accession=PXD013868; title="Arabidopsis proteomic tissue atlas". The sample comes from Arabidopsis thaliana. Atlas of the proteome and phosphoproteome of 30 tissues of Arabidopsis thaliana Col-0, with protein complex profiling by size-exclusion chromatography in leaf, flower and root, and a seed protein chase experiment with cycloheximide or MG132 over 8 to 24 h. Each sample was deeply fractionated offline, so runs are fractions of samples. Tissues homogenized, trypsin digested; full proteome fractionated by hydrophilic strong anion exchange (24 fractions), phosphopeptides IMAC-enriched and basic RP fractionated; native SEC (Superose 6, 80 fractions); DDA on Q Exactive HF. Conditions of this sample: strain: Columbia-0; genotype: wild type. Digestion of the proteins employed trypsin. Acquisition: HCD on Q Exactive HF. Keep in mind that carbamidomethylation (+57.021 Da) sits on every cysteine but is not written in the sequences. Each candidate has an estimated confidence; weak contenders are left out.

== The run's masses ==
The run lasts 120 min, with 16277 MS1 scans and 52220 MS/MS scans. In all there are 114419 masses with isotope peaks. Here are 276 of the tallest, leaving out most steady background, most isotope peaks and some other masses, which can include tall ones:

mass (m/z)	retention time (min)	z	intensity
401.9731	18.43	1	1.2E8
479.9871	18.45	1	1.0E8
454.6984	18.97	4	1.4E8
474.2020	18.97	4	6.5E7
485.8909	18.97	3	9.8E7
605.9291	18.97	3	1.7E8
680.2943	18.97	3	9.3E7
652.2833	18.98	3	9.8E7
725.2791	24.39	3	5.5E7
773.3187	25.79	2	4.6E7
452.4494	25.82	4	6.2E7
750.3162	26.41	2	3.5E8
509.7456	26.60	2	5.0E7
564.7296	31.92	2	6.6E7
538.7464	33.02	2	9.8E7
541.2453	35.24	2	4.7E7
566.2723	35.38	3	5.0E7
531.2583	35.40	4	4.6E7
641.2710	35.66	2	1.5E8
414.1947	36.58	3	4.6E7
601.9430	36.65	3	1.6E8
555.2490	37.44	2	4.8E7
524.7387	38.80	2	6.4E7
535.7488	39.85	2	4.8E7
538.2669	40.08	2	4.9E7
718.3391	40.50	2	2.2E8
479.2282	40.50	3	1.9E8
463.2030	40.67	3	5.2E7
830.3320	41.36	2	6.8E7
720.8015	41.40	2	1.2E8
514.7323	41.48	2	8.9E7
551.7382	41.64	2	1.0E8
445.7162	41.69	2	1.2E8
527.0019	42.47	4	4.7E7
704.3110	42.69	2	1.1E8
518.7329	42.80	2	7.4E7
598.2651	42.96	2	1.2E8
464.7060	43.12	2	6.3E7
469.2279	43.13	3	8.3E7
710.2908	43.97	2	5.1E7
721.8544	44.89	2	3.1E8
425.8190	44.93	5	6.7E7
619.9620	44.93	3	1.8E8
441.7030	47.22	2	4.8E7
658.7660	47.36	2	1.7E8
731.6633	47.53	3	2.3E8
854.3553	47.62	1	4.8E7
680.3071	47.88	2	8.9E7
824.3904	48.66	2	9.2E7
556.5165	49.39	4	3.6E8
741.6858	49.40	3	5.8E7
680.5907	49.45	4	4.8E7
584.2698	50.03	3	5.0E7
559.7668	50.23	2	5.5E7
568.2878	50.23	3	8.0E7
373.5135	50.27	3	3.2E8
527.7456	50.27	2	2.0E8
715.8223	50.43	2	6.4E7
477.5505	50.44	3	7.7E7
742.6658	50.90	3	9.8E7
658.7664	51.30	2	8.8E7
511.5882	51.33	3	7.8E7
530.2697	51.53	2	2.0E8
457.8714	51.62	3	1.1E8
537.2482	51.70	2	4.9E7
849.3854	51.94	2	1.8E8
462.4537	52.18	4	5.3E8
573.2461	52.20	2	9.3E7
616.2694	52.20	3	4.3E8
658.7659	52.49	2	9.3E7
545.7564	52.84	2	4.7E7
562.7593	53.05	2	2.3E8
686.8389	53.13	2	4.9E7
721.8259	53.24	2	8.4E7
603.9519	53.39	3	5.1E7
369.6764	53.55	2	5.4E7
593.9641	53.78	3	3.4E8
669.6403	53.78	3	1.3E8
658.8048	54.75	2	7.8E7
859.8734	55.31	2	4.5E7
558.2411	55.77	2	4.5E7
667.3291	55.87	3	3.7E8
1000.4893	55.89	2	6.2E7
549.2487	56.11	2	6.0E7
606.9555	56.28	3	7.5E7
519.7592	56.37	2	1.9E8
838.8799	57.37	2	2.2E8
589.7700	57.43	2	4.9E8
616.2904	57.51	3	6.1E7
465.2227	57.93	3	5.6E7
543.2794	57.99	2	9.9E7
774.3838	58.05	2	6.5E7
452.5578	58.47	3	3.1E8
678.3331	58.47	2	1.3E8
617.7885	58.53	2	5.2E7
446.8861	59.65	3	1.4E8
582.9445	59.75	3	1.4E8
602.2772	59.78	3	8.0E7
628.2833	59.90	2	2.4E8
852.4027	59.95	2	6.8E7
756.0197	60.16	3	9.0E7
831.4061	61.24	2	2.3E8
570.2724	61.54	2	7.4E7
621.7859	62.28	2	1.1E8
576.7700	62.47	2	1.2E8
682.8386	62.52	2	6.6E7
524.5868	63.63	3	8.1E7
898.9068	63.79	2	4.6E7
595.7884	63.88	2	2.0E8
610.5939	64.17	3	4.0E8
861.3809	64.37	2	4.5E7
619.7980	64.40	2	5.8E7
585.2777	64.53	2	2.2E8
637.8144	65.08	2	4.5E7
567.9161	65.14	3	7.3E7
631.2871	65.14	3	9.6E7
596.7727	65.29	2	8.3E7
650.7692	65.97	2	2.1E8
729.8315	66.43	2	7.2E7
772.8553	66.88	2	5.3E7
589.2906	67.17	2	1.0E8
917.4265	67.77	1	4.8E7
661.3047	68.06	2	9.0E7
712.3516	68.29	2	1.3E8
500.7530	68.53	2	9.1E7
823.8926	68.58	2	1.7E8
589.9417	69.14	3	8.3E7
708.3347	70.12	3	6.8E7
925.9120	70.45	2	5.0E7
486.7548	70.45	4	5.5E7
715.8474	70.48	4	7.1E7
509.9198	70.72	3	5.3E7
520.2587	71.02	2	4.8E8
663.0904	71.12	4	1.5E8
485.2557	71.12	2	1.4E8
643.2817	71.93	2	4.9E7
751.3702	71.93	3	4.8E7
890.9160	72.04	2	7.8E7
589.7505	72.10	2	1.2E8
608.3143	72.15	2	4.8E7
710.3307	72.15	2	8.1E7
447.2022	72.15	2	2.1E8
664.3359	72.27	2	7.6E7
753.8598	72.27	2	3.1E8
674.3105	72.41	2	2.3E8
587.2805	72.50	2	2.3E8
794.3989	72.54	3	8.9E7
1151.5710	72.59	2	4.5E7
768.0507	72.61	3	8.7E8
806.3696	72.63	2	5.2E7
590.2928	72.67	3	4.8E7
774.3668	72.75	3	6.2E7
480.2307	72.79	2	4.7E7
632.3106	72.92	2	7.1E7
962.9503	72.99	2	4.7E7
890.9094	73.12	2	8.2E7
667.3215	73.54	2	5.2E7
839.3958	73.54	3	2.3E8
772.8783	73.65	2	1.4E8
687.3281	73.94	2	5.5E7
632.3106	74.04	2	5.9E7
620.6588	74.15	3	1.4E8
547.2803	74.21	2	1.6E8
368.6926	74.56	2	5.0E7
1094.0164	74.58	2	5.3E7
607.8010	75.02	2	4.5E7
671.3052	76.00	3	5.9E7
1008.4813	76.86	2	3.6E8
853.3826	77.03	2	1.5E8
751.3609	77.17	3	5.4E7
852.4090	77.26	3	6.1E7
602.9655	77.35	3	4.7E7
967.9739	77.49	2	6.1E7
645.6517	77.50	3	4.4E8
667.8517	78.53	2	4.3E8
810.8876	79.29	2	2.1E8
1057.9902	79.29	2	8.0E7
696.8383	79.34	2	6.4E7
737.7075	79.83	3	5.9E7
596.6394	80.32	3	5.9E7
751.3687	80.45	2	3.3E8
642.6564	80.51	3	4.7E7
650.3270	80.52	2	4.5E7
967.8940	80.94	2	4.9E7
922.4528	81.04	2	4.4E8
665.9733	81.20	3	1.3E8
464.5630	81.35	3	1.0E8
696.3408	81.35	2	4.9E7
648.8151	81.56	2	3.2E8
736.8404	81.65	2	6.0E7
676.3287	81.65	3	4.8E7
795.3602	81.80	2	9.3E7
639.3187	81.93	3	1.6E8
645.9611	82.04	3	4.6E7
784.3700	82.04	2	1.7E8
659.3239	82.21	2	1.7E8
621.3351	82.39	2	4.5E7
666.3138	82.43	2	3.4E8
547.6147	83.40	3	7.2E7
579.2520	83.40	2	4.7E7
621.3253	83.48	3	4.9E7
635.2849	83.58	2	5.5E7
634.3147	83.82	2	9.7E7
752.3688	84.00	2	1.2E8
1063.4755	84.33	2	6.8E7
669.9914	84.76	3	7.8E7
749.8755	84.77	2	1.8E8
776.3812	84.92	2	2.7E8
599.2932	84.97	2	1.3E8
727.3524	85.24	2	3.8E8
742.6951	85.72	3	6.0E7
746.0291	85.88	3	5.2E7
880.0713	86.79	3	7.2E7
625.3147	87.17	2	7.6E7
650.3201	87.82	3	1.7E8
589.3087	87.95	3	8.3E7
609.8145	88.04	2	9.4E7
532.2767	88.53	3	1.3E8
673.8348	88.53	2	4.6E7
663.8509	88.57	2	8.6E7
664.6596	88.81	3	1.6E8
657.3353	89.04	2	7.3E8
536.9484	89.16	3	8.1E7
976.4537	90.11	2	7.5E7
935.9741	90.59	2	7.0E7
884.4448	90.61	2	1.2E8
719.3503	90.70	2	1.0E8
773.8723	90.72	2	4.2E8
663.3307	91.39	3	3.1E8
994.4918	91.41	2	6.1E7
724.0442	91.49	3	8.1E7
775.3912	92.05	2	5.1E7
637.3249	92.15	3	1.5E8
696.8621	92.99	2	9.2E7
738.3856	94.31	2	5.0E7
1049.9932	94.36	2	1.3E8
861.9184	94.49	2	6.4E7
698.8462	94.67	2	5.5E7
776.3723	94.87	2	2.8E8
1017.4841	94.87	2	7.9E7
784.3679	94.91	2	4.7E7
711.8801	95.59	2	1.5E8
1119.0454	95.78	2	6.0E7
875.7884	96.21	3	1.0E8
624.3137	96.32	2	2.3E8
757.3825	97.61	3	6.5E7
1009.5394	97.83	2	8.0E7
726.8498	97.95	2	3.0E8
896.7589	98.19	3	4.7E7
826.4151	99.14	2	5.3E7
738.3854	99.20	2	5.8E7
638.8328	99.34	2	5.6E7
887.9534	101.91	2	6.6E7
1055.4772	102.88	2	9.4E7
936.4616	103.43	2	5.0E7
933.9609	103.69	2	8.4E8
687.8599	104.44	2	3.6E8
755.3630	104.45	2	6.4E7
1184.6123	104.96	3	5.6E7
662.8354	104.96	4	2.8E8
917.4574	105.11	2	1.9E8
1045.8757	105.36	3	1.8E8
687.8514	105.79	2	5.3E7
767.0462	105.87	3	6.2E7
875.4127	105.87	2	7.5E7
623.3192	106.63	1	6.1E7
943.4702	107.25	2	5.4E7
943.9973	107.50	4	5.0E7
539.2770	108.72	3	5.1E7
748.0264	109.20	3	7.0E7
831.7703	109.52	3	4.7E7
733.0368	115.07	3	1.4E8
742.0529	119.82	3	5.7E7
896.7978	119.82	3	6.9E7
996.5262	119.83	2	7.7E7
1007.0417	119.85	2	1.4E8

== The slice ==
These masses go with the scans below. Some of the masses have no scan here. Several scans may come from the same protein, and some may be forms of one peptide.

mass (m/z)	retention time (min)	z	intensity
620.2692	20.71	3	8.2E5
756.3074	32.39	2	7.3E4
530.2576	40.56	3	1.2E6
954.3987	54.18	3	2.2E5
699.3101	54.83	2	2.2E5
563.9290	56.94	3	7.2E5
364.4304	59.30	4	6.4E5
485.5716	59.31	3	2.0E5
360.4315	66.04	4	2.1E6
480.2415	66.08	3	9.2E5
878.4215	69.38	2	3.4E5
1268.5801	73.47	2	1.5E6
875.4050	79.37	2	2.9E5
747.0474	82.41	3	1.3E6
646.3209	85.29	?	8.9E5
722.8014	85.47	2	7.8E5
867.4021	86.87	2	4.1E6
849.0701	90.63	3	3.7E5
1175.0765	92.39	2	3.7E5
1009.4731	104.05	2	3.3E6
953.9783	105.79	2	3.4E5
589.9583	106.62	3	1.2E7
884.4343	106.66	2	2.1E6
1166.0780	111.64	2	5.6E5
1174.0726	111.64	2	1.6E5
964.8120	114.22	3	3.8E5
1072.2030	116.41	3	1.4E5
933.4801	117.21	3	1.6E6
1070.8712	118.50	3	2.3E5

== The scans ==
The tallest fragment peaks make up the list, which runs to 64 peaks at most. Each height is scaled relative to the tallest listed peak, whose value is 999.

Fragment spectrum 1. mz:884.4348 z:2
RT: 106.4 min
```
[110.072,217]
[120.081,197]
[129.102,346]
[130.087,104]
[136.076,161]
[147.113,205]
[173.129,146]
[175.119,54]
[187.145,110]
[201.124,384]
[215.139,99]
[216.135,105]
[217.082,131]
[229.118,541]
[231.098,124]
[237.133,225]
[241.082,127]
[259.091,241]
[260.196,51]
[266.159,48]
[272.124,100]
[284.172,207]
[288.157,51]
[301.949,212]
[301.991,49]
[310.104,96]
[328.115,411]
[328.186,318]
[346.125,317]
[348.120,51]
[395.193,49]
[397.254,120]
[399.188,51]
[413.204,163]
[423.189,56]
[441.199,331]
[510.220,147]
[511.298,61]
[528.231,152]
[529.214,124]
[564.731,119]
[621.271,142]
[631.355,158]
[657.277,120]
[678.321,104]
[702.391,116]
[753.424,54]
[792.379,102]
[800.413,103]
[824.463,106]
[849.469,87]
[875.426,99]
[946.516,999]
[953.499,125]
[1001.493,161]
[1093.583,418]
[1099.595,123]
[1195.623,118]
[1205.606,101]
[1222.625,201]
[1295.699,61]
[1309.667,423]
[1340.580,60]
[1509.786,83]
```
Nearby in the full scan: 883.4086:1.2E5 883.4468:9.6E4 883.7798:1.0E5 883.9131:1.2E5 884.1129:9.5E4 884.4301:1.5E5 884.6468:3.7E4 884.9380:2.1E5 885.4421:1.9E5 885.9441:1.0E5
Hits: {"EESLSEFPFASFLHK": "confident"}
Source protein: Probable phosphoinositide phosphatase SAC9 (SAC9, Q7XZU0)
Marked peaks:
110.07 H immonium
120.08 F immonium
129.10 y1-H2O+
130.09 y1-NH3+
147.11 y1+
173.13 internal SL-CO
201.12 internal SL
217.08 internal ES
231.10 a2+
241.08 b2-H2O+
259.09 b2+
266.16 y2-H2O+
284.17 y2+
288.16 internal SLS
328.12 b3-H2O+
346.13 b3+
397.25 y3+
441.20 b4-H2O+
528.23 b5-H2O+
631.36 y5+
657.28 b6-H2O+
702.39 y6+
849.47 y7+
875.43 parent-H2O++
946.52 y8+
1093.58 y9+
1205.61 y10-NH3+
1222.63 y10+
1309.67 y11+
1509.79 y13+

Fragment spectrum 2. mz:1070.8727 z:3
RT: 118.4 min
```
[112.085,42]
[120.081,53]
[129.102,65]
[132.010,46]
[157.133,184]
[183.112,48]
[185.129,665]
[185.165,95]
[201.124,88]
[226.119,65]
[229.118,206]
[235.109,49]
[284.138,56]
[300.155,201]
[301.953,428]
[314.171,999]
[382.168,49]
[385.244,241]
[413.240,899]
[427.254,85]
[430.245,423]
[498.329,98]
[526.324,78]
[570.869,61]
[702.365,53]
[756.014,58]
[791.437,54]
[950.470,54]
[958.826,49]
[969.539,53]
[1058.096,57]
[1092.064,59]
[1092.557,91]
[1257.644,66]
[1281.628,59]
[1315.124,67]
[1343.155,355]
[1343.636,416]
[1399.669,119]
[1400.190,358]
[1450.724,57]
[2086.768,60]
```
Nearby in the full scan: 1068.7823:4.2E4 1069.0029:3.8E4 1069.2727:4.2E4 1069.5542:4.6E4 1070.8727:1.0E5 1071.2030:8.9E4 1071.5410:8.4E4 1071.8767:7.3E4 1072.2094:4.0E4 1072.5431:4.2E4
Hits: {"LAEVIGDDSQAVICATGFRPGFDIFTPWK": "probable"}
Source protein: Uncharacterized protein At2g34460, chloroplastic (At2g34460, Q8H124)
Marked peaks:
120.08 F immonium
129.10 y1-H2O+
157.13 a2+
185.13 b2+
201.12 internal EV-CO
229.12 internal EV
284.14 internal PW
300.16 internal AEV
314.17 b3+
385.24 a4+
413.24 b4+
430.25 y3+
498.33 a5+
526.32 b5+
791.44 y6+
950.47 y16++
1092.06 y19++
1092.56 y9-H2O+
1343.16 y24++
1399.67 y25++

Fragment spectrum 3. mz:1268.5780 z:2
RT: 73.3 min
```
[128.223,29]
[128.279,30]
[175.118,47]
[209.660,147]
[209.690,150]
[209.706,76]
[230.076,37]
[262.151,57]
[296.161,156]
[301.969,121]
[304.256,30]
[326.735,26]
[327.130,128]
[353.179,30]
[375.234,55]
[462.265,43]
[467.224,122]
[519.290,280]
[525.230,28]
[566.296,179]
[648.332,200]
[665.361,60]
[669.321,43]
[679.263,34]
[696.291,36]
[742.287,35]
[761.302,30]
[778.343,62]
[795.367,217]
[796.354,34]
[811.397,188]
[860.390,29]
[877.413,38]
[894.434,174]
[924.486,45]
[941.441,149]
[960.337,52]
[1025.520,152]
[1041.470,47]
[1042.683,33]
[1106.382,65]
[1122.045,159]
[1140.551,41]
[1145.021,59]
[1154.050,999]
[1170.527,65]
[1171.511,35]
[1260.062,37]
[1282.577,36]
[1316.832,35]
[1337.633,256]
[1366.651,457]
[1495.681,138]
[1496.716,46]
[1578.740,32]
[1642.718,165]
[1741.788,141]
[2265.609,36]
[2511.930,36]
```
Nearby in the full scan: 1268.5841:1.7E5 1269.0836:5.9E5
Hits: {"NDPPTGNVVM(ox)EPEDTLYEGSISR": "confident"}
Source protein: Uncharacterized protein At2g34460, chloroplastic (At2g34460, Q8H124)
Marked peaks:
175.12 y1+
230.08 b2+
262.15 y2+
296.16 internal PPT
327.13 b3+
353.18 internal PPTG
375.23 y3+
462.27 y4+
467.22 internal PPTGN
519.29 y5+
525.23 b5+
566.30 internal PPTGNV
648.33 y6+
679.26 b7-NH3+
696.29 b7+
778.34 b8-NH3+
795.37 b8+
811.40 y7+
877.41 b9-NH3+
894.43 b9+
924.49 y8+
1025.52 y9+
1041.47 b10+
1122.05 y21-CH4SO++
1140.55 y10+
1145.02 y21-H2O++
1154.05 y21++
1170.53 b11+
1260.06 parent-NH3++
1366.65 y12+
1495.68 y13+
1642.72 y14+
1741.79 y15+

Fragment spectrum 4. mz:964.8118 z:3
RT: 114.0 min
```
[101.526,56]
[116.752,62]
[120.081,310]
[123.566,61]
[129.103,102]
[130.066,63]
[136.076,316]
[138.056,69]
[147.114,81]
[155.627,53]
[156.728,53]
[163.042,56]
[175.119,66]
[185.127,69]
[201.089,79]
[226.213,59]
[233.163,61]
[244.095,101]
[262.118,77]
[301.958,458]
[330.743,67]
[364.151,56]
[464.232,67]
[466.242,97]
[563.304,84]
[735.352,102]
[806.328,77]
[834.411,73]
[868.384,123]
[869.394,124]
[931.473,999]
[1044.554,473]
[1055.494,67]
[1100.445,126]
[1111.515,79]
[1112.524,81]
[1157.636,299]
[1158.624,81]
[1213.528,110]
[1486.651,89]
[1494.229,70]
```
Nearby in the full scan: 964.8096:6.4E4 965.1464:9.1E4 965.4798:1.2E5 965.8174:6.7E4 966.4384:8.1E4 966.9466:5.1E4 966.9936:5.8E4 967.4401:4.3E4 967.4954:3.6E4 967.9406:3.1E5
Hits: {"KYNQLFDMAYAENFILPVGDVSETK": "probable"}
Source protein: ATP-dependent zinc metalloprotease FTSH 12, chloroplastic (FTSH12, Q9SAJ3)
Marked peaks:
120.08 F immonium
129.10 y1-H2O+
136.08 Y immonium
147.11 y1+
201.09 internal AE
262.12 internal NF
364.15 internal YAE
464.23 y4+
466.24 y9++
563.30 y5+
735.35 y7+
834.41 y8+
868.38 b14++
931.47 y9+
1044.55 y10+
1111.52 b9+
1112.52 b9+ 13C
1157.64 y11+

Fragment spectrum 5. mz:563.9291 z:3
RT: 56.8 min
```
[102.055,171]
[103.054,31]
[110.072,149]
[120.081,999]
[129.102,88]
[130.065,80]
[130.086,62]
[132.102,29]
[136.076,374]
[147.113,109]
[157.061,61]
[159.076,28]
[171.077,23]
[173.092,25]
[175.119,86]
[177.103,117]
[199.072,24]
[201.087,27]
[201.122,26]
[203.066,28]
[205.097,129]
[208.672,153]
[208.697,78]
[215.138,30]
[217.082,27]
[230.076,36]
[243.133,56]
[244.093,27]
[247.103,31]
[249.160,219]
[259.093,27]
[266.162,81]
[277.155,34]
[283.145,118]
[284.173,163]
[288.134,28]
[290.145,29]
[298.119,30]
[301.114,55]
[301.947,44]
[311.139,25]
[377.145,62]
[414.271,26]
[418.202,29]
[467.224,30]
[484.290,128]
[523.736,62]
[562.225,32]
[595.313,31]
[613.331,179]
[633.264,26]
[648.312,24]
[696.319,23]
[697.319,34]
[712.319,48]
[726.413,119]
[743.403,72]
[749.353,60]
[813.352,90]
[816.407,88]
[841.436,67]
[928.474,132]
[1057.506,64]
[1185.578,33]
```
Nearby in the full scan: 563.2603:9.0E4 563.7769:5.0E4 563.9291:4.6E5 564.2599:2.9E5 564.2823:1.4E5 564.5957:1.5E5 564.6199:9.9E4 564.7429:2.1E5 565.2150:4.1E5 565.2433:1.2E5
Hits: {"FGGDQGAESDLESIHK": "confident"}
Source protein: Cation/calcium exchanger 2 (CCX2, Q9FKP2)
Marked peaks:
102.06 E immonium
110.07 H immonium
120.08 F immonium
129.10 y1-H2O+
130.09 y1-NH3+
147.11 y1+
173.09 internal AE-CO
177.10 a2+
199.07 internal ES-H2O
201.09 internal AE
201.12 internal SI
203.07 internal SD
205.10 b2+
215.14 internal LE-CO
217.08 internal ES
230.08 internal GGD
243.13 internal LE
244.09 internal DQ
266.16 y2-H2O+
284.17 y2+
301.11 internal GDQ
377.15 b4+
467.22 internal ESIH
484.29 y4+
562.23 b6+
595.31 y5-H2O+
613.33 y5+
633.26 b7+
648.31 y12-H2O++
726.41 y6+
841.44 y7+
928.47 y8+
1057.51 y9+
1185.58 y11+

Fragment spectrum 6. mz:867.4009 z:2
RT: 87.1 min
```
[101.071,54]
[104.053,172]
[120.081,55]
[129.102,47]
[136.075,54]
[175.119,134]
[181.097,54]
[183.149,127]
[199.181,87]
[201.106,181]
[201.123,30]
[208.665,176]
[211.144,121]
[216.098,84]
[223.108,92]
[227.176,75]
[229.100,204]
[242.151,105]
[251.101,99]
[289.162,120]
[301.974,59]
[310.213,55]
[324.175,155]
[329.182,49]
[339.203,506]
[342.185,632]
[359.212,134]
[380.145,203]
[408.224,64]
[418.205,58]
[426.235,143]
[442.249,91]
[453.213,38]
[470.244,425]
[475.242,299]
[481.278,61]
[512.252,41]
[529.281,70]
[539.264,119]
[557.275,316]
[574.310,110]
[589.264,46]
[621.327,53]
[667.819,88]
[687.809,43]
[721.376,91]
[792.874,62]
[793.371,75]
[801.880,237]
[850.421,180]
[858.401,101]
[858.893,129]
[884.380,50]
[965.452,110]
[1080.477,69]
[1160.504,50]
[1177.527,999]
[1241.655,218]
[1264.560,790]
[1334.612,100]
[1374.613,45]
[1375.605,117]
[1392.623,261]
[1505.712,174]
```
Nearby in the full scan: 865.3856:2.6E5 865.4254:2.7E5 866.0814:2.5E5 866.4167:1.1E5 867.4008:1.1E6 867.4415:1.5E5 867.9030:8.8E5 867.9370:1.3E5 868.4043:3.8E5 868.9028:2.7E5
Hits: {"MPLQSPDDEFVWNR": "confident"}
Source protein: Probable phosphoinositide phosphatase SAC9 (SAC9, Q7XZU0)
Marked peaks:
101.07 Q immonium
104.05 M immonium
120.08 F immonium
175.12 y1+
183.15 internal PL-CO
201.11 a2+
211.14 internal PL
216.10 internal QS
229.10 b2+
242.15 internal LQ
289.16 y2+
324.18 b3-H2O+
329.18 internal LQS
339.20 internal PLQ
342.19 b3+
426.24 internal PLQS
442.25 a4+
453.21 b4-NH3+
470.24 b4+
475.24 y3+
529.28 a5+
539.26 b5-H2O+
557.28 b5+
574.31 y4+
589.26 y9++
687.81 y11-H2O++
721.38 y5+
792.87 y13-H2O++
793.37 y13-NH3++
801.88 y13++
850.42 y6+
858.40 parent-H2O++
858.89 parent-NH3++
884.38 b8+
965.45 y7+
1080.48 y8+
1160.50 b10+
1177.53 y9+
1264.56 y10+
1374.61 y11-H2O+
1392.62 y11+
1505.71 y12+

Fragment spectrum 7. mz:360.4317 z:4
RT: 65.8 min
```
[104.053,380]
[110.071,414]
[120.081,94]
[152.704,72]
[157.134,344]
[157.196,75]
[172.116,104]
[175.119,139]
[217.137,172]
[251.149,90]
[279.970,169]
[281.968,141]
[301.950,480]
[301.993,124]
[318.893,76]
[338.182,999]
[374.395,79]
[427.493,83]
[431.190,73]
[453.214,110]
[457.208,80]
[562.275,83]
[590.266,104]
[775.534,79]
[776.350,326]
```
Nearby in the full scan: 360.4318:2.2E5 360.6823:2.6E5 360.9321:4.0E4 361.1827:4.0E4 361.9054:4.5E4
Hits: {"MLAPLHWHDYR": "confident"}
Source protein: DUF7725 domain-containing protein (Q9FJC2)
Marked peaks:
104.05 M immonium
110.07 H immonium
175.12 y1+
217.14 a2+
251.15 internal LH
338.18 y2+
453.21 y3+
457.21 y6++
562.28 y8++
590.27 y4+
776.35 y5+

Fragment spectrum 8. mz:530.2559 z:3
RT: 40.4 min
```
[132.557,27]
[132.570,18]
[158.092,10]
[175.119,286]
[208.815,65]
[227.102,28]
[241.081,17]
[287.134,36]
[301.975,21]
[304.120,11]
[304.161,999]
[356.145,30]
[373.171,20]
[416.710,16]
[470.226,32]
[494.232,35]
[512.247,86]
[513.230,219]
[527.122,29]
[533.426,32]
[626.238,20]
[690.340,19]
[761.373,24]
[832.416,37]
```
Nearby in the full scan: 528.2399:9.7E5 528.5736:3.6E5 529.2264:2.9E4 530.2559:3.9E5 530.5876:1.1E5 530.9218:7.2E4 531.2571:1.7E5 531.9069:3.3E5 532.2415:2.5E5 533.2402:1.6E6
Hits: {"QEEDAAIAAEEEKR": "probable"}
Source protein: Putative cell division related protein; 50012-47994 (F24K9.12, Q9CAY2)
Marked peaks:
158.09 y1-NH3+
175.12 y1+
241.08 b2-NH3+
416.71 y7++
626.24 b6-H2O+
690.34 y5+
761.37 y6+
832.42 y7+

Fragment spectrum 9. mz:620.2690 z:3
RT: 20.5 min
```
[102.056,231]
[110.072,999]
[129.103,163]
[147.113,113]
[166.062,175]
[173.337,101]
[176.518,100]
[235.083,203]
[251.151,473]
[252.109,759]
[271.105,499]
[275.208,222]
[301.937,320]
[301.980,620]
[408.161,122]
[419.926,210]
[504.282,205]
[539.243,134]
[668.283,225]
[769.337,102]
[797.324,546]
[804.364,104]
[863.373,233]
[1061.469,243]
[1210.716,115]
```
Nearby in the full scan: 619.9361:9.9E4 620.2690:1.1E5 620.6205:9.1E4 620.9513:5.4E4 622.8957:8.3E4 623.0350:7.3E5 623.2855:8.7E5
Hits: {"LHGCAEEPTDDEGGDKK as its M+1 isotope": "confident"}
Source protein: Putative cell division related protein; 50012-47994 (F24K9.12, Q9CAY2)
Marked peaks:
102.06 E immonium
110.07 H immonium
129.10 y1-H2O+
147.11 y1+
251.15 b2+
275.21 y2+
504.28 y5+
539.24 b5+
668.28 b6+
797.32 b7+
863.37 y8+
1061.47 y10+

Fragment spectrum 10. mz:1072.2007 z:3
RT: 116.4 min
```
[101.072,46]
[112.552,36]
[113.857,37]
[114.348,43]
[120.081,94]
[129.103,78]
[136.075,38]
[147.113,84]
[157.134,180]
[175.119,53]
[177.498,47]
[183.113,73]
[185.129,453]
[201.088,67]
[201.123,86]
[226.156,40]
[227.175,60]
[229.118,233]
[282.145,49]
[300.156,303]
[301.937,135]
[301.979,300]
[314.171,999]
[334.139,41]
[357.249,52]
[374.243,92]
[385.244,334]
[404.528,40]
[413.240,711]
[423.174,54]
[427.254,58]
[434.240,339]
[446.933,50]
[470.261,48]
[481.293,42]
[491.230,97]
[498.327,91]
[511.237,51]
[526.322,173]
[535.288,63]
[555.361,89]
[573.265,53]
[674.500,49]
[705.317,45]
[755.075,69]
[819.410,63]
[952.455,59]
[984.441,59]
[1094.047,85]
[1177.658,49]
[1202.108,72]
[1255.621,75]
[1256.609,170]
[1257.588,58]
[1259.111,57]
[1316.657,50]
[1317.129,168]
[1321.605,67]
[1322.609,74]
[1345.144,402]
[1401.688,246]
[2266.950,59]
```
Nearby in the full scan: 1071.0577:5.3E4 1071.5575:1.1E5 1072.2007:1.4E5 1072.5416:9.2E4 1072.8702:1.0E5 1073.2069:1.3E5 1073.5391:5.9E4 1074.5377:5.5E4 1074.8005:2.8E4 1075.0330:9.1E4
Hits: {"LAEVIGDDSQAVICATGFRPGFDIFTPW(kyn)K": "possible"}
Source protein: Uncharacterized protein At2g34460, chloroplastic (At2g34460, Q8H124), if the peptide is right
Marked peaks:
101.07 Q immonium
120.08 F immonium
129.10 y1-H2O+
147.11 y1+
157.13 a2+
185.13 b2+
201.09 internal AE
201.12 internal EV-CO
229.12 internal EV
282.15 internal AEV-H2O
300.16 internal AEV
314.17 b3+
385.24 a4+
413.24 b4+
434.24 y3+
498.33 a5+
526.32 b5+
535.29 y4+
952.46 y16++
1094.05 y19++
1259.11 y22++
1345.14 y24++
1401.69 y25++

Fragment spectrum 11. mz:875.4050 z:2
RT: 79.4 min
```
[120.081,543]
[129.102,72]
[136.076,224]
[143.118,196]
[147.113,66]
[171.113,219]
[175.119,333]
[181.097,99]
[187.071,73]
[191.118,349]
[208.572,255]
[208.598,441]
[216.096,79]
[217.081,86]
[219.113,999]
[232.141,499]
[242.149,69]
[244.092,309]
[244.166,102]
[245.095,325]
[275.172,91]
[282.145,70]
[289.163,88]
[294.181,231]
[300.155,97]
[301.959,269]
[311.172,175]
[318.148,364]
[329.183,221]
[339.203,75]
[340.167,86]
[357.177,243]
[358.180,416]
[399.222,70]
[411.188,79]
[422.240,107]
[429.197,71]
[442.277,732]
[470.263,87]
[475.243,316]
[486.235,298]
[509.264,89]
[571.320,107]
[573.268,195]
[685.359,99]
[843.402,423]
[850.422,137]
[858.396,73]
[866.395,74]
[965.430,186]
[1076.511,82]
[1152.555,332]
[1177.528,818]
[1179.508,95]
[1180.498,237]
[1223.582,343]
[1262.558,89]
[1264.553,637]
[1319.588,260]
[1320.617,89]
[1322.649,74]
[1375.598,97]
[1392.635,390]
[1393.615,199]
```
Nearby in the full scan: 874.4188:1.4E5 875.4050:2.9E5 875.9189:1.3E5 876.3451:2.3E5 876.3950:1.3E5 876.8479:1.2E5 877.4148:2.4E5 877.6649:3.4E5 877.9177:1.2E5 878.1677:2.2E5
Compared with scan 6, this peptide measures about 16.01 Da heavier. Recurring here: scan 6's y1+, y2+, y3+, y6+, y9+, y10+ and y11+.
Hits: {"M(ox)PLQSPDDEFVWNR": "probable"}
Source protein: Probable phosphoinositide phosphatase SAC9 (SAC9, Q7XZU0)
Marked peaks:
120.08 F immonium
175.12 y1+
181.10 b2-CH4SO+
245.10 b2+
289.16 y2+
294.18 b3-CH4SO+
311.17 internal LQS-H2O
329.18 internal LQS
339.20 internal PLQ
340.17 b3-H2O+
358.18 b3+
422.24 b4-CH4SO+
475.24 y3+
486.24 b4+
573.27 b5+
843.40 parent-CH4SO++
850.42 y6+
866.40 parent-H2O++
1177.53 y9+
1264.55 y10+
1375.60 y11-NH3+
1392.64 y11+

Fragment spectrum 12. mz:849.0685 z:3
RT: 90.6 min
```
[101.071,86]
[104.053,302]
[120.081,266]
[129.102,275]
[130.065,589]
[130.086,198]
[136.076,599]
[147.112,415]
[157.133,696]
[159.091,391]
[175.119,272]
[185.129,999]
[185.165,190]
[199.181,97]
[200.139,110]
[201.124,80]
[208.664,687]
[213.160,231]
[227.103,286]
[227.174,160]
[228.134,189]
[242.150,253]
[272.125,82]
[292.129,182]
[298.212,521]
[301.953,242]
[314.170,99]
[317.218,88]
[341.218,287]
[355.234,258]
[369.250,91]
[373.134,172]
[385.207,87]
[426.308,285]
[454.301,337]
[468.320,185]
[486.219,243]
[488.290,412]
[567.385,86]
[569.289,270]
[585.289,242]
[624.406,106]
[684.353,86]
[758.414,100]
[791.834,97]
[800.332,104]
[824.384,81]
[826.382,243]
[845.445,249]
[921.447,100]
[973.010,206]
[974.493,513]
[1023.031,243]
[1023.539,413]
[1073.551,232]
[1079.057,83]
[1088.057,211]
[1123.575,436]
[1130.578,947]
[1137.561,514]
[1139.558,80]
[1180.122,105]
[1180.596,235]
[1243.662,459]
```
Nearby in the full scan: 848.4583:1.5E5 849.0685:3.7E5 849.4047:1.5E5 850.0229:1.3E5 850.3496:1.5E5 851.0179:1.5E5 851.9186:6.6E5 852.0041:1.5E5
Hits: {"GAMTNEVYQINWPTLNGEDVHR as its M+1 isotope": "possible", "GAMTN(deam)EVYQINWPTLNGEDVHR": "unlikely"}
Source protein: Probable choline kinase 1 (CK1, Q9M9H6), if the peptide is right
Marked peaks for the leading candidate:
101.07 a2+
104.05 M immonium
136.08 Y immonium
159.09 W immonium
175.12 y1+
569.29 y10++
826.38 y7+
921.45 y15++
1137.56 y10+

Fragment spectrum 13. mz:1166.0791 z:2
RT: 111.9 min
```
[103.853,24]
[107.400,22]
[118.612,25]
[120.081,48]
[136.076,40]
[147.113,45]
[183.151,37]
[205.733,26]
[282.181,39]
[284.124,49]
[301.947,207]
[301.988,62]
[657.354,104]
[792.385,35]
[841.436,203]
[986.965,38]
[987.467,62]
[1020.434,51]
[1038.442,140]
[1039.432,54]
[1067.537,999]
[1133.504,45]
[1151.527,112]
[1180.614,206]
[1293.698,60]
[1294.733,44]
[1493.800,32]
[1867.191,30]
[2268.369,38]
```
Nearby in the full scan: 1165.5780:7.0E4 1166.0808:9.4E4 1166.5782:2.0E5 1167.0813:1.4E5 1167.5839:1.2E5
Hits: {"ELTESFMEALIPEPSPGNIEK": "probable"}
Source protein: ATP-dependent zinc metalloprotease FTSH 12, chloroplastic (FTSH12, Q9SAJ3)
Marked peaks:
120.08 F immonium
147.11 y1+
657.35 y6+
841.44 y8+
1020.43 b9-H2O+
1038.44 b9+
1067.54 y10+
1133.50 b10-H2O+
1151.53 b10+
1180.61 y11+
1293.70 y12+
1493.80 y14+

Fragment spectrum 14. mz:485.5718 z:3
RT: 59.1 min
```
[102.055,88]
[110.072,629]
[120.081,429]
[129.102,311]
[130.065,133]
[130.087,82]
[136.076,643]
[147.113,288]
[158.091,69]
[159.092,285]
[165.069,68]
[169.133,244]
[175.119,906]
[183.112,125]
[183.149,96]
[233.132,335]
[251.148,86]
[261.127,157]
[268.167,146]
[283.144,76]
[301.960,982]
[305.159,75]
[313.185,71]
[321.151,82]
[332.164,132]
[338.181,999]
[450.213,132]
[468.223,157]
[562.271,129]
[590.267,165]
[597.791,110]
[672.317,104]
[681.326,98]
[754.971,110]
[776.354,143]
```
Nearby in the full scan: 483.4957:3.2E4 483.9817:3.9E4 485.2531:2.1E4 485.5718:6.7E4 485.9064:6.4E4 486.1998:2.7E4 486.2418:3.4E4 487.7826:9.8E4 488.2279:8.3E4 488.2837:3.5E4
Against scan 7, the neutral mass is about 16.00 Da heavier. The peaks in common include that scan's y1+, y2+, y4+, y5+ and y8++.
Hits: {"M(ox)LAPLHWHDYR": "confident"}
Source protein: DUF7725 domain-containing protein (Q9FJC2)
Marked peaks:
110.07 H immonium
136.08 Y immonium
158.09 y1-NH3+
159.09 W immonium
175.12 y1+
233.13 a2+
251.15 internal LH
261.13 b2+
268.17 b3-CH4SO+
321.15 y2-NH3+
332.16 b3+
338.18 y2+
562.27 y8++
590.27 y4+
597.79 y9++
776.35 y5+

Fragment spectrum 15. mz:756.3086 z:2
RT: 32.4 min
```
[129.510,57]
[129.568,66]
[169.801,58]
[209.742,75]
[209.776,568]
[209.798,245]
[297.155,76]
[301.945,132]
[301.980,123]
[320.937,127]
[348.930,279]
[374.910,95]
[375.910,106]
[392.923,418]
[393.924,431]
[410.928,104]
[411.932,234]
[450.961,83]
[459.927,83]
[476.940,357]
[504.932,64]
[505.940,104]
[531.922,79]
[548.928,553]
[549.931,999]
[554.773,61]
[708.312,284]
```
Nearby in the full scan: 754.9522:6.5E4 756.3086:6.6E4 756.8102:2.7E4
Hits: {"TMYCFTERETSS": "possible"}
Source protein: At5g14510 (Q6GKW0), if the peptide is right
Marked peaks:
708.31 y6+

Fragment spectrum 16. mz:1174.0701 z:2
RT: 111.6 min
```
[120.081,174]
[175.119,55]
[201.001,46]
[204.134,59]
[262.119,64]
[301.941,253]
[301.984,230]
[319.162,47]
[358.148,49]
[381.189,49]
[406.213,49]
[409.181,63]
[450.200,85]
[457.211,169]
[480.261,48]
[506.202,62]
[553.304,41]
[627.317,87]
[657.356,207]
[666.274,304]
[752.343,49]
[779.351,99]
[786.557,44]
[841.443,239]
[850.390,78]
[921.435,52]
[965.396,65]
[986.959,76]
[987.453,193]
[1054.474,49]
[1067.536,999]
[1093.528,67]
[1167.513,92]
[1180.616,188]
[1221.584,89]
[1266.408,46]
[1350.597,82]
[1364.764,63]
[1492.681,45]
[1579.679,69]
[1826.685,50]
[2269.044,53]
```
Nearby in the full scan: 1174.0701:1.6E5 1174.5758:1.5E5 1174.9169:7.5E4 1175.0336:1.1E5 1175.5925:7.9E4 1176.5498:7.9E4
Compared with scan 13, the neutral mass is about 15.98 Da heavier. Shared peaks include scan 13's y6+, y8+, y10+ and y11+. Moved by the same mass: that scan's b10+ to 1167.51.
Hits: {"ELTESFM(ox)EALIPEPSPGNIEK": "probable"}
Source protein: ATP-dependent zinc metalloprotease FTSH 12, chloroplastic (FTSH12, Q9SAJ3)
Marked peaks:
120.08 F immonium
657.36 y6+
841.44 y8+
965.40 b8-H2O+
1067.54 y10+
1167.51 b10+
1180.62 y11+
1364.76 y13+
Likely interfering peptide: GFGFVNFNDEGAATAAISEMDGK [z=2] - y2+ 204.13, b3+ 262.12, y3+ 319.16, y4+ 450.20, y6+ 666.27, y9+ 921.44, y13+ 1221.58, y16+ 1579.68

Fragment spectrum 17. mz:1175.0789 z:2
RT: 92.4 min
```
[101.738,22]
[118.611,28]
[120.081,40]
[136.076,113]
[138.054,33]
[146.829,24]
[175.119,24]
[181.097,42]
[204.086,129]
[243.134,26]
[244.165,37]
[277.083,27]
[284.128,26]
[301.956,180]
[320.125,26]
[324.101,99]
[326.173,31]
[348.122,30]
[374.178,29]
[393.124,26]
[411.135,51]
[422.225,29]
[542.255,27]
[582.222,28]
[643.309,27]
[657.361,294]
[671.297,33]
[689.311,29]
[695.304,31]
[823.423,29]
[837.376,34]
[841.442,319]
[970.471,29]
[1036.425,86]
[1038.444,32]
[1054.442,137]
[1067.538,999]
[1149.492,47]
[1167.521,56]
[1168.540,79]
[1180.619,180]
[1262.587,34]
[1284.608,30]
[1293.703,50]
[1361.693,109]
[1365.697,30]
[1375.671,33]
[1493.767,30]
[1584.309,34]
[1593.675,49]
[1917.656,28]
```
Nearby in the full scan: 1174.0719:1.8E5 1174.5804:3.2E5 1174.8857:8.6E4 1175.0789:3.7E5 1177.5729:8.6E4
Hits: {"ELTESFM(ox)EALIPEPSPGNIEK as its M+2 isotope": "probable"}
Source protein: ATP-dependent zinc metalloprotease FTSH 12, chloroplastic (FTSH12, Q9SAJ3)
Marked peaks:
120.08 F immonium
243.13 b2+
277.08 internal M(ox)E
326.17 b3-H2O+
348.12 internal M(ox)EA
657.36 y6+
689.31 b6-H2O+
823.42 y8-H2O+
841.44 y8+
1036.43 b9-H2O+
1054.44 b9+
1067.54 y10+
1167.52 b10+
1180.62 y11+
1262.59 b11-H2O+
1293.70 y12+
1493.77 y14+

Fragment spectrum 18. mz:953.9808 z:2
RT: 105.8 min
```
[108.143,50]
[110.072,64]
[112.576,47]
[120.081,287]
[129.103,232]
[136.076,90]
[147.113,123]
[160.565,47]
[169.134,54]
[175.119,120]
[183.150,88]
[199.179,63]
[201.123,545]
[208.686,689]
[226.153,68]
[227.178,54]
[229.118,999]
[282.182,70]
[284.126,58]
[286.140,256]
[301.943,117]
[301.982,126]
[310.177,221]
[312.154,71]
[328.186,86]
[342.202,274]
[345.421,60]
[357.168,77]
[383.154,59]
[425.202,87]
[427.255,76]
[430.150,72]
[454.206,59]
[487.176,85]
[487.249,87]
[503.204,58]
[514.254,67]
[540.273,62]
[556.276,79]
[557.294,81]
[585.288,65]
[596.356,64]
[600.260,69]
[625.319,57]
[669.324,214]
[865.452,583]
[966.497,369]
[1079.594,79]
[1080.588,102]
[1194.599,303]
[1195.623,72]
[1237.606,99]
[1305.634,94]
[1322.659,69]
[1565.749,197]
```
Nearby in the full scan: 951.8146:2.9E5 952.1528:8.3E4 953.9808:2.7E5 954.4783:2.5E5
Hits: {"DLIGN(deam)AQDITPVMLDYK": "confident"}
Source protein: Phosphoserine aminotransferase 1, chloroplastic (PSAT1, Q96255)
Marked peaks:
129.10 y1-H2O+
136.08 Y immonium
147.11 y1+
201.12 a2+
229.12 b2+
286.14 internal IGN(deam)
310.18 y2+
342.20 b3+
425.20 y3+
514.25 b5+
556.28 internal PVMLD
557.29 a6+
585.29 b6+
669.32 y5+
865.45 y7+
966.50 y8+
1079.59 y9+
1080.59 y9+ 13C
1194.60 y10+
1305.63 y11-NH3+
1322.66 y11+
1565.75 y14+

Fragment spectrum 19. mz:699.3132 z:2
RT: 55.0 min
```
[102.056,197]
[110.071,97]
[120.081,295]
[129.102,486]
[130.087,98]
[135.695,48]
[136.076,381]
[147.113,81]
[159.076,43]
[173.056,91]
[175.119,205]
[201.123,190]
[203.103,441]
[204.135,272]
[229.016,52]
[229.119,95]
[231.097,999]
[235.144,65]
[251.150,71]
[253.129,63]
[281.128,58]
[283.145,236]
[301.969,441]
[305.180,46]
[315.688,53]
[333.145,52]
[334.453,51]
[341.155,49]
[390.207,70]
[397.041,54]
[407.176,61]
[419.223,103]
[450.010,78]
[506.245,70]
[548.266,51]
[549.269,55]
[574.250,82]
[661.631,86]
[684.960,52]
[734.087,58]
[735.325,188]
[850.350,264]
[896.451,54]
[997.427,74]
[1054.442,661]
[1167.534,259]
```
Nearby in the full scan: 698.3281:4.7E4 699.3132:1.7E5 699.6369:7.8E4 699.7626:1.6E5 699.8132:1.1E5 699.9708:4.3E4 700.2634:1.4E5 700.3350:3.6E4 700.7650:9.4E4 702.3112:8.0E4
Hits: {"TEIGFDSEEASGR": "confident"}
Source protein: ATP-dependent zinc metalloprotease FTSH 12, chloroplastic (FTSH12, Q9SAJ3)
Marked peaks:
102.06 E immonium
120.08 F immonium
159.08 internal AS
175.12 y1+
203.10 a2+
231.10 b2+
390.21 y4+
548.27 b5+
735.33 y7+
850.35 y8+
997.43 y9+
1054.44 y10+
1167.53 y11+

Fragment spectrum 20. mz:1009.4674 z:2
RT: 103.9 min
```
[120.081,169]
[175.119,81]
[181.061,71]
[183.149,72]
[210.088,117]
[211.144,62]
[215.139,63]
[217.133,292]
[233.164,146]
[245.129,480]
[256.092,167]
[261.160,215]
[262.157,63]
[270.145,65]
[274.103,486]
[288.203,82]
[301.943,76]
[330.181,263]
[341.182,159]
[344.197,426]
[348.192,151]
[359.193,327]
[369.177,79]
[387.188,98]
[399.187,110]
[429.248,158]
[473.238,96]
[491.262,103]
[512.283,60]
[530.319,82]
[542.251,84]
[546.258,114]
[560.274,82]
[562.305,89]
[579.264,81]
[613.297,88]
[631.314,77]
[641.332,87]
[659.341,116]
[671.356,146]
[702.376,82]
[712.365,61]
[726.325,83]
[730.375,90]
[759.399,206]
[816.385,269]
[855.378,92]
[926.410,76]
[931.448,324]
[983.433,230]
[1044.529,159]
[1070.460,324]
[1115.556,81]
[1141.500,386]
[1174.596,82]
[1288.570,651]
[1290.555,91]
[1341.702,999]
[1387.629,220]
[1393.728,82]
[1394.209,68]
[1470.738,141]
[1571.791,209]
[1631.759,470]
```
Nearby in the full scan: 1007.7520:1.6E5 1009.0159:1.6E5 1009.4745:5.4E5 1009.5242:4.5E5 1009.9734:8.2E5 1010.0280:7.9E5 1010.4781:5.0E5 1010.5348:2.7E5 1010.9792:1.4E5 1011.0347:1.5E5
Hits: {"ESGLPFVFASGAEFTDSEK": "probable"}
Source protein: ATP-dependent zinc metalloprotease FTSH 12, chloroplastic (FTSH12, Q9SAJ3)
Marked peaks:
120.08 F immonium
256.09 b3-H2O+
274.10 b3+
344.20 internal PFV
359.19 a4+
369.18 b4-H2O+
387.19 b4+
491.26 internal PFVF
562.31 internal PFVFA
579.26 y5+
613.30 b6-H2O+
631.31 b6+
712.37 b7-H2O+
726.33 y6+
730.38 b7+
816.39 y15++
855.38 y7+
926.41 y8+
983.43 y9+
1070.46 y10+
1141.50 y11+
1288.57 y12+
1387.63 y13+
1631.76 y15+
Likely interfering peptide: FLSVTEPSLLGDGGDLEIR [z=2] - y1+ 175.12, b2+ 261.16, y2+ 288.20, b3+ 348.19, y6+ 702.38, y7+ 759.40, y9+ 931.45, y10+ 1044.53, y13+ 1341.70, y14+ 1470.74, y15+ 1571.79

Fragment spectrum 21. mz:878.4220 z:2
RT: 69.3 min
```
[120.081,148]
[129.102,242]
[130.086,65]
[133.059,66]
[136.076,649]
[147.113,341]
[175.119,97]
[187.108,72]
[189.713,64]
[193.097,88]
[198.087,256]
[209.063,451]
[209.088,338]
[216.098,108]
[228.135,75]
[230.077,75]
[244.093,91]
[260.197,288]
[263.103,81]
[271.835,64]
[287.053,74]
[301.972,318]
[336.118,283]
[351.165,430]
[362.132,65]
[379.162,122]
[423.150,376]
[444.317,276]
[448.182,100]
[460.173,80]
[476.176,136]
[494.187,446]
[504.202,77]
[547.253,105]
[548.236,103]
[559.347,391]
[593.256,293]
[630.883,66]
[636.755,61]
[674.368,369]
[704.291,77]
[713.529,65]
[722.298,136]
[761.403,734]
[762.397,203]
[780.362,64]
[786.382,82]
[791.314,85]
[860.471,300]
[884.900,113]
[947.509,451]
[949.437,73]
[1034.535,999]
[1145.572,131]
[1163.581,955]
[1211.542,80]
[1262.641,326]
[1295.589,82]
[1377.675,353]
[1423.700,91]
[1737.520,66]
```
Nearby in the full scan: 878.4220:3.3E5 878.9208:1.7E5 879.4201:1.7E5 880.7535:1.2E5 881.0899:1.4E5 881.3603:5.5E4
Hits: {"ASGYDVESSVSN(deam)DAILK": "confident"}
Source protein: Thiosulfate/3-mercaptopyruvate sulfurtransferase 2 (STR2, Q24JL3)
Marked peaks:
129.10 y1-H2O+
130.09 y1-NH3+
136.08 Y immonium
147.11 y1+
187.11 internal SV
198.09 b3-H2O+
216.10 b3+
260.20 y2+
336.12 internal GYD
351.17 a4+
379.16 b4+
423.15 internal SGYD
444.32 y4+
476.18 b5-H2O+
494.19 b5+
559.35 y5+
593.26 b6+
674.37 y6+
704.29 b7-H2O+
722.30 b7+
761.40 y7+
791.31 b8-H2O+
860.47 y8+
947.51 y9+
1034.54 y10+
1145.57 y11-H2O+
1163.58 y11+
1262.64 y12+
1377.68 y13+

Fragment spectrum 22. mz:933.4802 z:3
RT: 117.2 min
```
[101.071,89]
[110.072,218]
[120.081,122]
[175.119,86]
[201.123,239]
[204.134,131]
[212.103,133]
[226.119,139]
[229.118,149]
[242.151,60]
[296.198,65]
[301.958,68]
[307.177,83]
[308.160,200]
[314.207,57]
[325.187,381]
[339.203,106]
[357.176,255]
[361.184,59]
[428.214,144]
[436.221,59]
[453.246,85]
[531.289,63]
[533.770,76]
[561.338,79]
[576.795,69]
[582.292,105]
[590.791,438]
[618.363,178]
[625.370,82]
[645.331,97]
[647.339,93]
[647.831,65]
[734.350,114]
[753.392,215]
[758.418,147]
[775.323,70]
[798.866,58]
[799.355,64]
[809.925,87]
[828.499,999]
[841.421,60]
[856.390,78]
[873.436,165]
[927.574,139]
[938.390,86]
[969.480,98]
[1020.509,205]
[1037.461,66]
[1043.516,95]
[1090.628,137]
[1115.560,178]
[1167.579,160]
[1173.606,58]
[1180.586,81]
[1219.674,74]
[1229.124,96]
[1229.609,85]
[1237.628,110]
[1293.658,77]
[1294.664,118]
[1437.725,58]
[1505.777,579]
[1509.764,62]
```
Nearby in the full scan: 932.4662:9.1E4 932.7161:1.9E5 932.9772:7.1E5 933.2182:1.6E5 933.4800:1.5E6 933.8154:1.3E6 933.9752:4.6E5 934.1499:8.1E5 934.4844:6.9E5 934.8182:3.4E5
Hits: {"NPIQEYQVAHIPGALFFDLNGIADR": "confident"}
Source protein: Thiosulfate/3-mercaptopyruvate sulfurtransferase 2 (STR2, Q24JL3)
Marked peaks:
101.07 Q immonium
110.07 H immonium
120.08 F immonium
175.12 y1+
201.12 internal DL-CO
212.10 b2+
226.12 internal PGA
229.12 internal DL
242.15 internal IQ
307.18 b3-H2O+
308.16 b3-NH3+
325.19 b3+
339.20 internal PIQ
357.18 internal GIAD
361.18 y3+
436.22 b4-NH3+
453.25 b4+
531.29 y5+
582.29 b5+
590.79 b10++
645.33 y6+
647.34 b11++
753.39 y14++
758.42 y7+
856.39 b7-NH3+
873.44 y8+
1020.51 y9+
1043.52 b9+
1167.58 y10+
1173.61 y21++
1180.59 b10+
1229.12 y22-NH3++
1237.63 y22++
1293.66 b11+
1294.66 b11+ 13C
1505.78 y14+

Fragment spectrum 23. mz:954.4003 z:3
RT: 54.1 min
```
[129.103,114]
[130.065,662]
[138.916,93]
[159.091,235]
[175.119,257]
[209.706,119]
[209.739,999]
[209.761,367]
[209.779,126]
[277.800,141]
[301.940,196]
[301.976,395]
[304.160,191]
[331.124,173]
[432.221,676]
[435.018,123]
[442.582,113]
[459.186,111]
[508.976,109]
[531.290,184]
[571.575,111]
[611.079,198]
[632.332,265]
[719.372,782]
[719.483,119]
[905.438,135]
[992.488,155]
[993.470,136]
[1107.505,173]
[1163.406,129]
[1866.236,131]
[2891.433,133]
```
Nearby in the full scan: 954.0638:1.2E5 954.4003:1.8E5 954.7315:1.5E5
Hits: {"SSSSQSSDNNGEVGGSSDADSWSTVQER as its M+1 isotope": "likely", "SSSSQSSDNN(deam)GEVGGSSDADSWSTVQER": "unlikely"}
Source protein: Putative cell division related protein; 50012-47994 (F24K9.12, Q9CAY2)
Marked peaks for the leading candidate:
159.09 W immonium
175.12 y1+
304.16 y2+
331.12 b4-H2O+
432.22 y3+
459.19 b5-H2O+
531.29 y4+
632.33 y5+
719.37 y6+
905.44 y7+
992.49 y8+
1107.51 y9+
1163.41 b12-NH3+

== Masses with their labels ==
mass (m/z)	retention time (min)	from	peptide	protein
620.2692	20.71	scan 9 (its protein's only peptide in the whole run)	LHGCAEEPTDDEGGDKK as its M+1 isotope	F24K9.12 (rests on one peptide)
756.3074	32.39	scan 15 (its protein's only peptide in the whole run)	TMYCFTERETSS (uncertain)	At5g14510 (Q6GKW0), if the peptide is right (rests on one peptide)
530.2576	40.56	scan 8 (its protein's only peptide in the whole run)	QEEDAAIAAEEEKR	F24K9.12 (rests on one peptide)
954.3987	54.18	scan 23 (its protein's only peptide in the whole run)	SSSSQSSDNNGEVGGSSDADSWSTVQER as its M+1 isotope (uncertain)	F24K9.12 (rests on one peptide)
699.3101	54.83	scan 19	TEIGFDSEEASGR	FTSH12
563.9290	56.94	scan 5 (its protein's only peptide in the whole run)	FGGDQGAESDLESIHK	CCX2 (rests on one peptide)
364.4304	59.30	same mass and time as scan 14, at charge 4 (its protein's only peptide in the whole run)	M(ox)LAPLHWHDYR	DUF7725 domain-containing protein (Q9FJC2) (rests on one peptide)
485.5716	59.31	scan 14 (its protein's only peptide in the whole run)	M(ox)LAPLHWHDYR	DUF7725 domain-containing protein (Q9FJC2) (rests on one peptide)
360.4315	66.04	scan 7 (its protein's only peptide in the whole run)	MLAPLHWHDYR	DUF7725 domain-containing protein (Q9FJC2) (rests on one peptide)
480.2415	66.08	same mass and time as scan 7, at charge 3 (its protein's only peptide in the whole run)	MLAPLHWHDYR	DUF7725 domain-containing protein (Q9FJC2) (rests on one peptide)
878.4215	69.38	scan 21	ASGYDVESSVSN(deam)DAILK	STR2
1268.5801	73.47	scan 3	NDPPTGNVVM(ox)EPEDTLYEGSISR	At2g34460
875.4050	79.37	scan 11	M(ox)PLQSPDDEFVWNR	SAC9
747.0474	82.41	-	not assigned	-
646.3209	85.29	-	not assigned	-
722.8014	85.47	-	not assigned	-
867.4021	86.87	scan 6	MPLQSPDDEFVWNR	SAC9
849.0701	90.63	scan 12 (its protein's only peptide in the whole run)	GAMTNEVYQINWPTLNGEDVHR as its M+1 isotope (only a guess)	CK1, if the peptide is right (rests on one peptide)
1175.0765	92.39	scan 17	ELTESFM(ox)EALIPEPSPGNIEK as its M+2 isotope	FTSH12
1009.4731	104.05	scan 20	ESGLPFVFASGAEFTDSEK	FTSH12
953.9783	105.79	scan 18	DLIGN(deam)AQDITPVMLDYK	PSAT1
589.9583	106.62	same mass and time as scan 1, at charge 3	EESLSEFPFASFLHK	SAC9
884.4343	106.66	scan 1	EESLSEFPFASFLHK	SAC9
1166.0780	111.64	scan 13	ELTESFMEALIPEPSPGNIEK	FTSH12
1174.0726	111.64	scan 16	ELTESFM(ox)EALIPEPSPGNIEK	FTSH12
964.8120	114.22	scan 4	KYNQLFDMAYAENFILPVGDVSETK	FTSH12
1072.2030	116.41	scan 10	LAEVIGDDSQAVICATGFRPGFDIFTPW(kyn)K (only a guess)	At2g34460, if the peptide is right
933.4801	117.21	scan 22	NPIQEYQVAHIPGALFFDLNGIADR	STR2
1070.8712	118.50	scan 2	LAEVIGDDSQAVICATGFRPGFDIFTPWK	At2g34460

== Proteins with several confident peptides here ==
- Scans 1, 6 and 11: 2 peptides of Probable phosphoinositide phosphatase SAC9 (SAC9, Q7XZU0). These scans cover residues 172-185 and 1232-1246 of its 1630 residues.
- Scans 2 and 3: 2 peptides of Uncharacterized protein At2g34460, chloroplastic (At2g34460, Q8H124). These scans cover residues 107-135 and 214-236 of its 280 residues. Scan 10 may belong here too.
- Scans 4, 13, 16, 17, 19 and 20: 4 peptides of ATP-dependent zinc metalloprotease FTSH 12, chloroplastic (FTSH12, Q9SAJ3). These scans cover residues 91-103, 185-205, 465-489 and 549-567 of its 1008 residues.
- Scans 8, 9 and 23: 3 peptides of Putative cell division related protein; 50012-47994 (F24K9.12, Q9CAY2). These scans cover residues 78-94, 339-352 and 586-613 of its 663 residues.
- Scans 21 and 22: 2 peptides of Thiosulfate/3-mercaptopyruvate sulfurtransferase 2 (STR2, Q24JL3). These scans cover residues 75-99 and 166-182 of its 342 residues.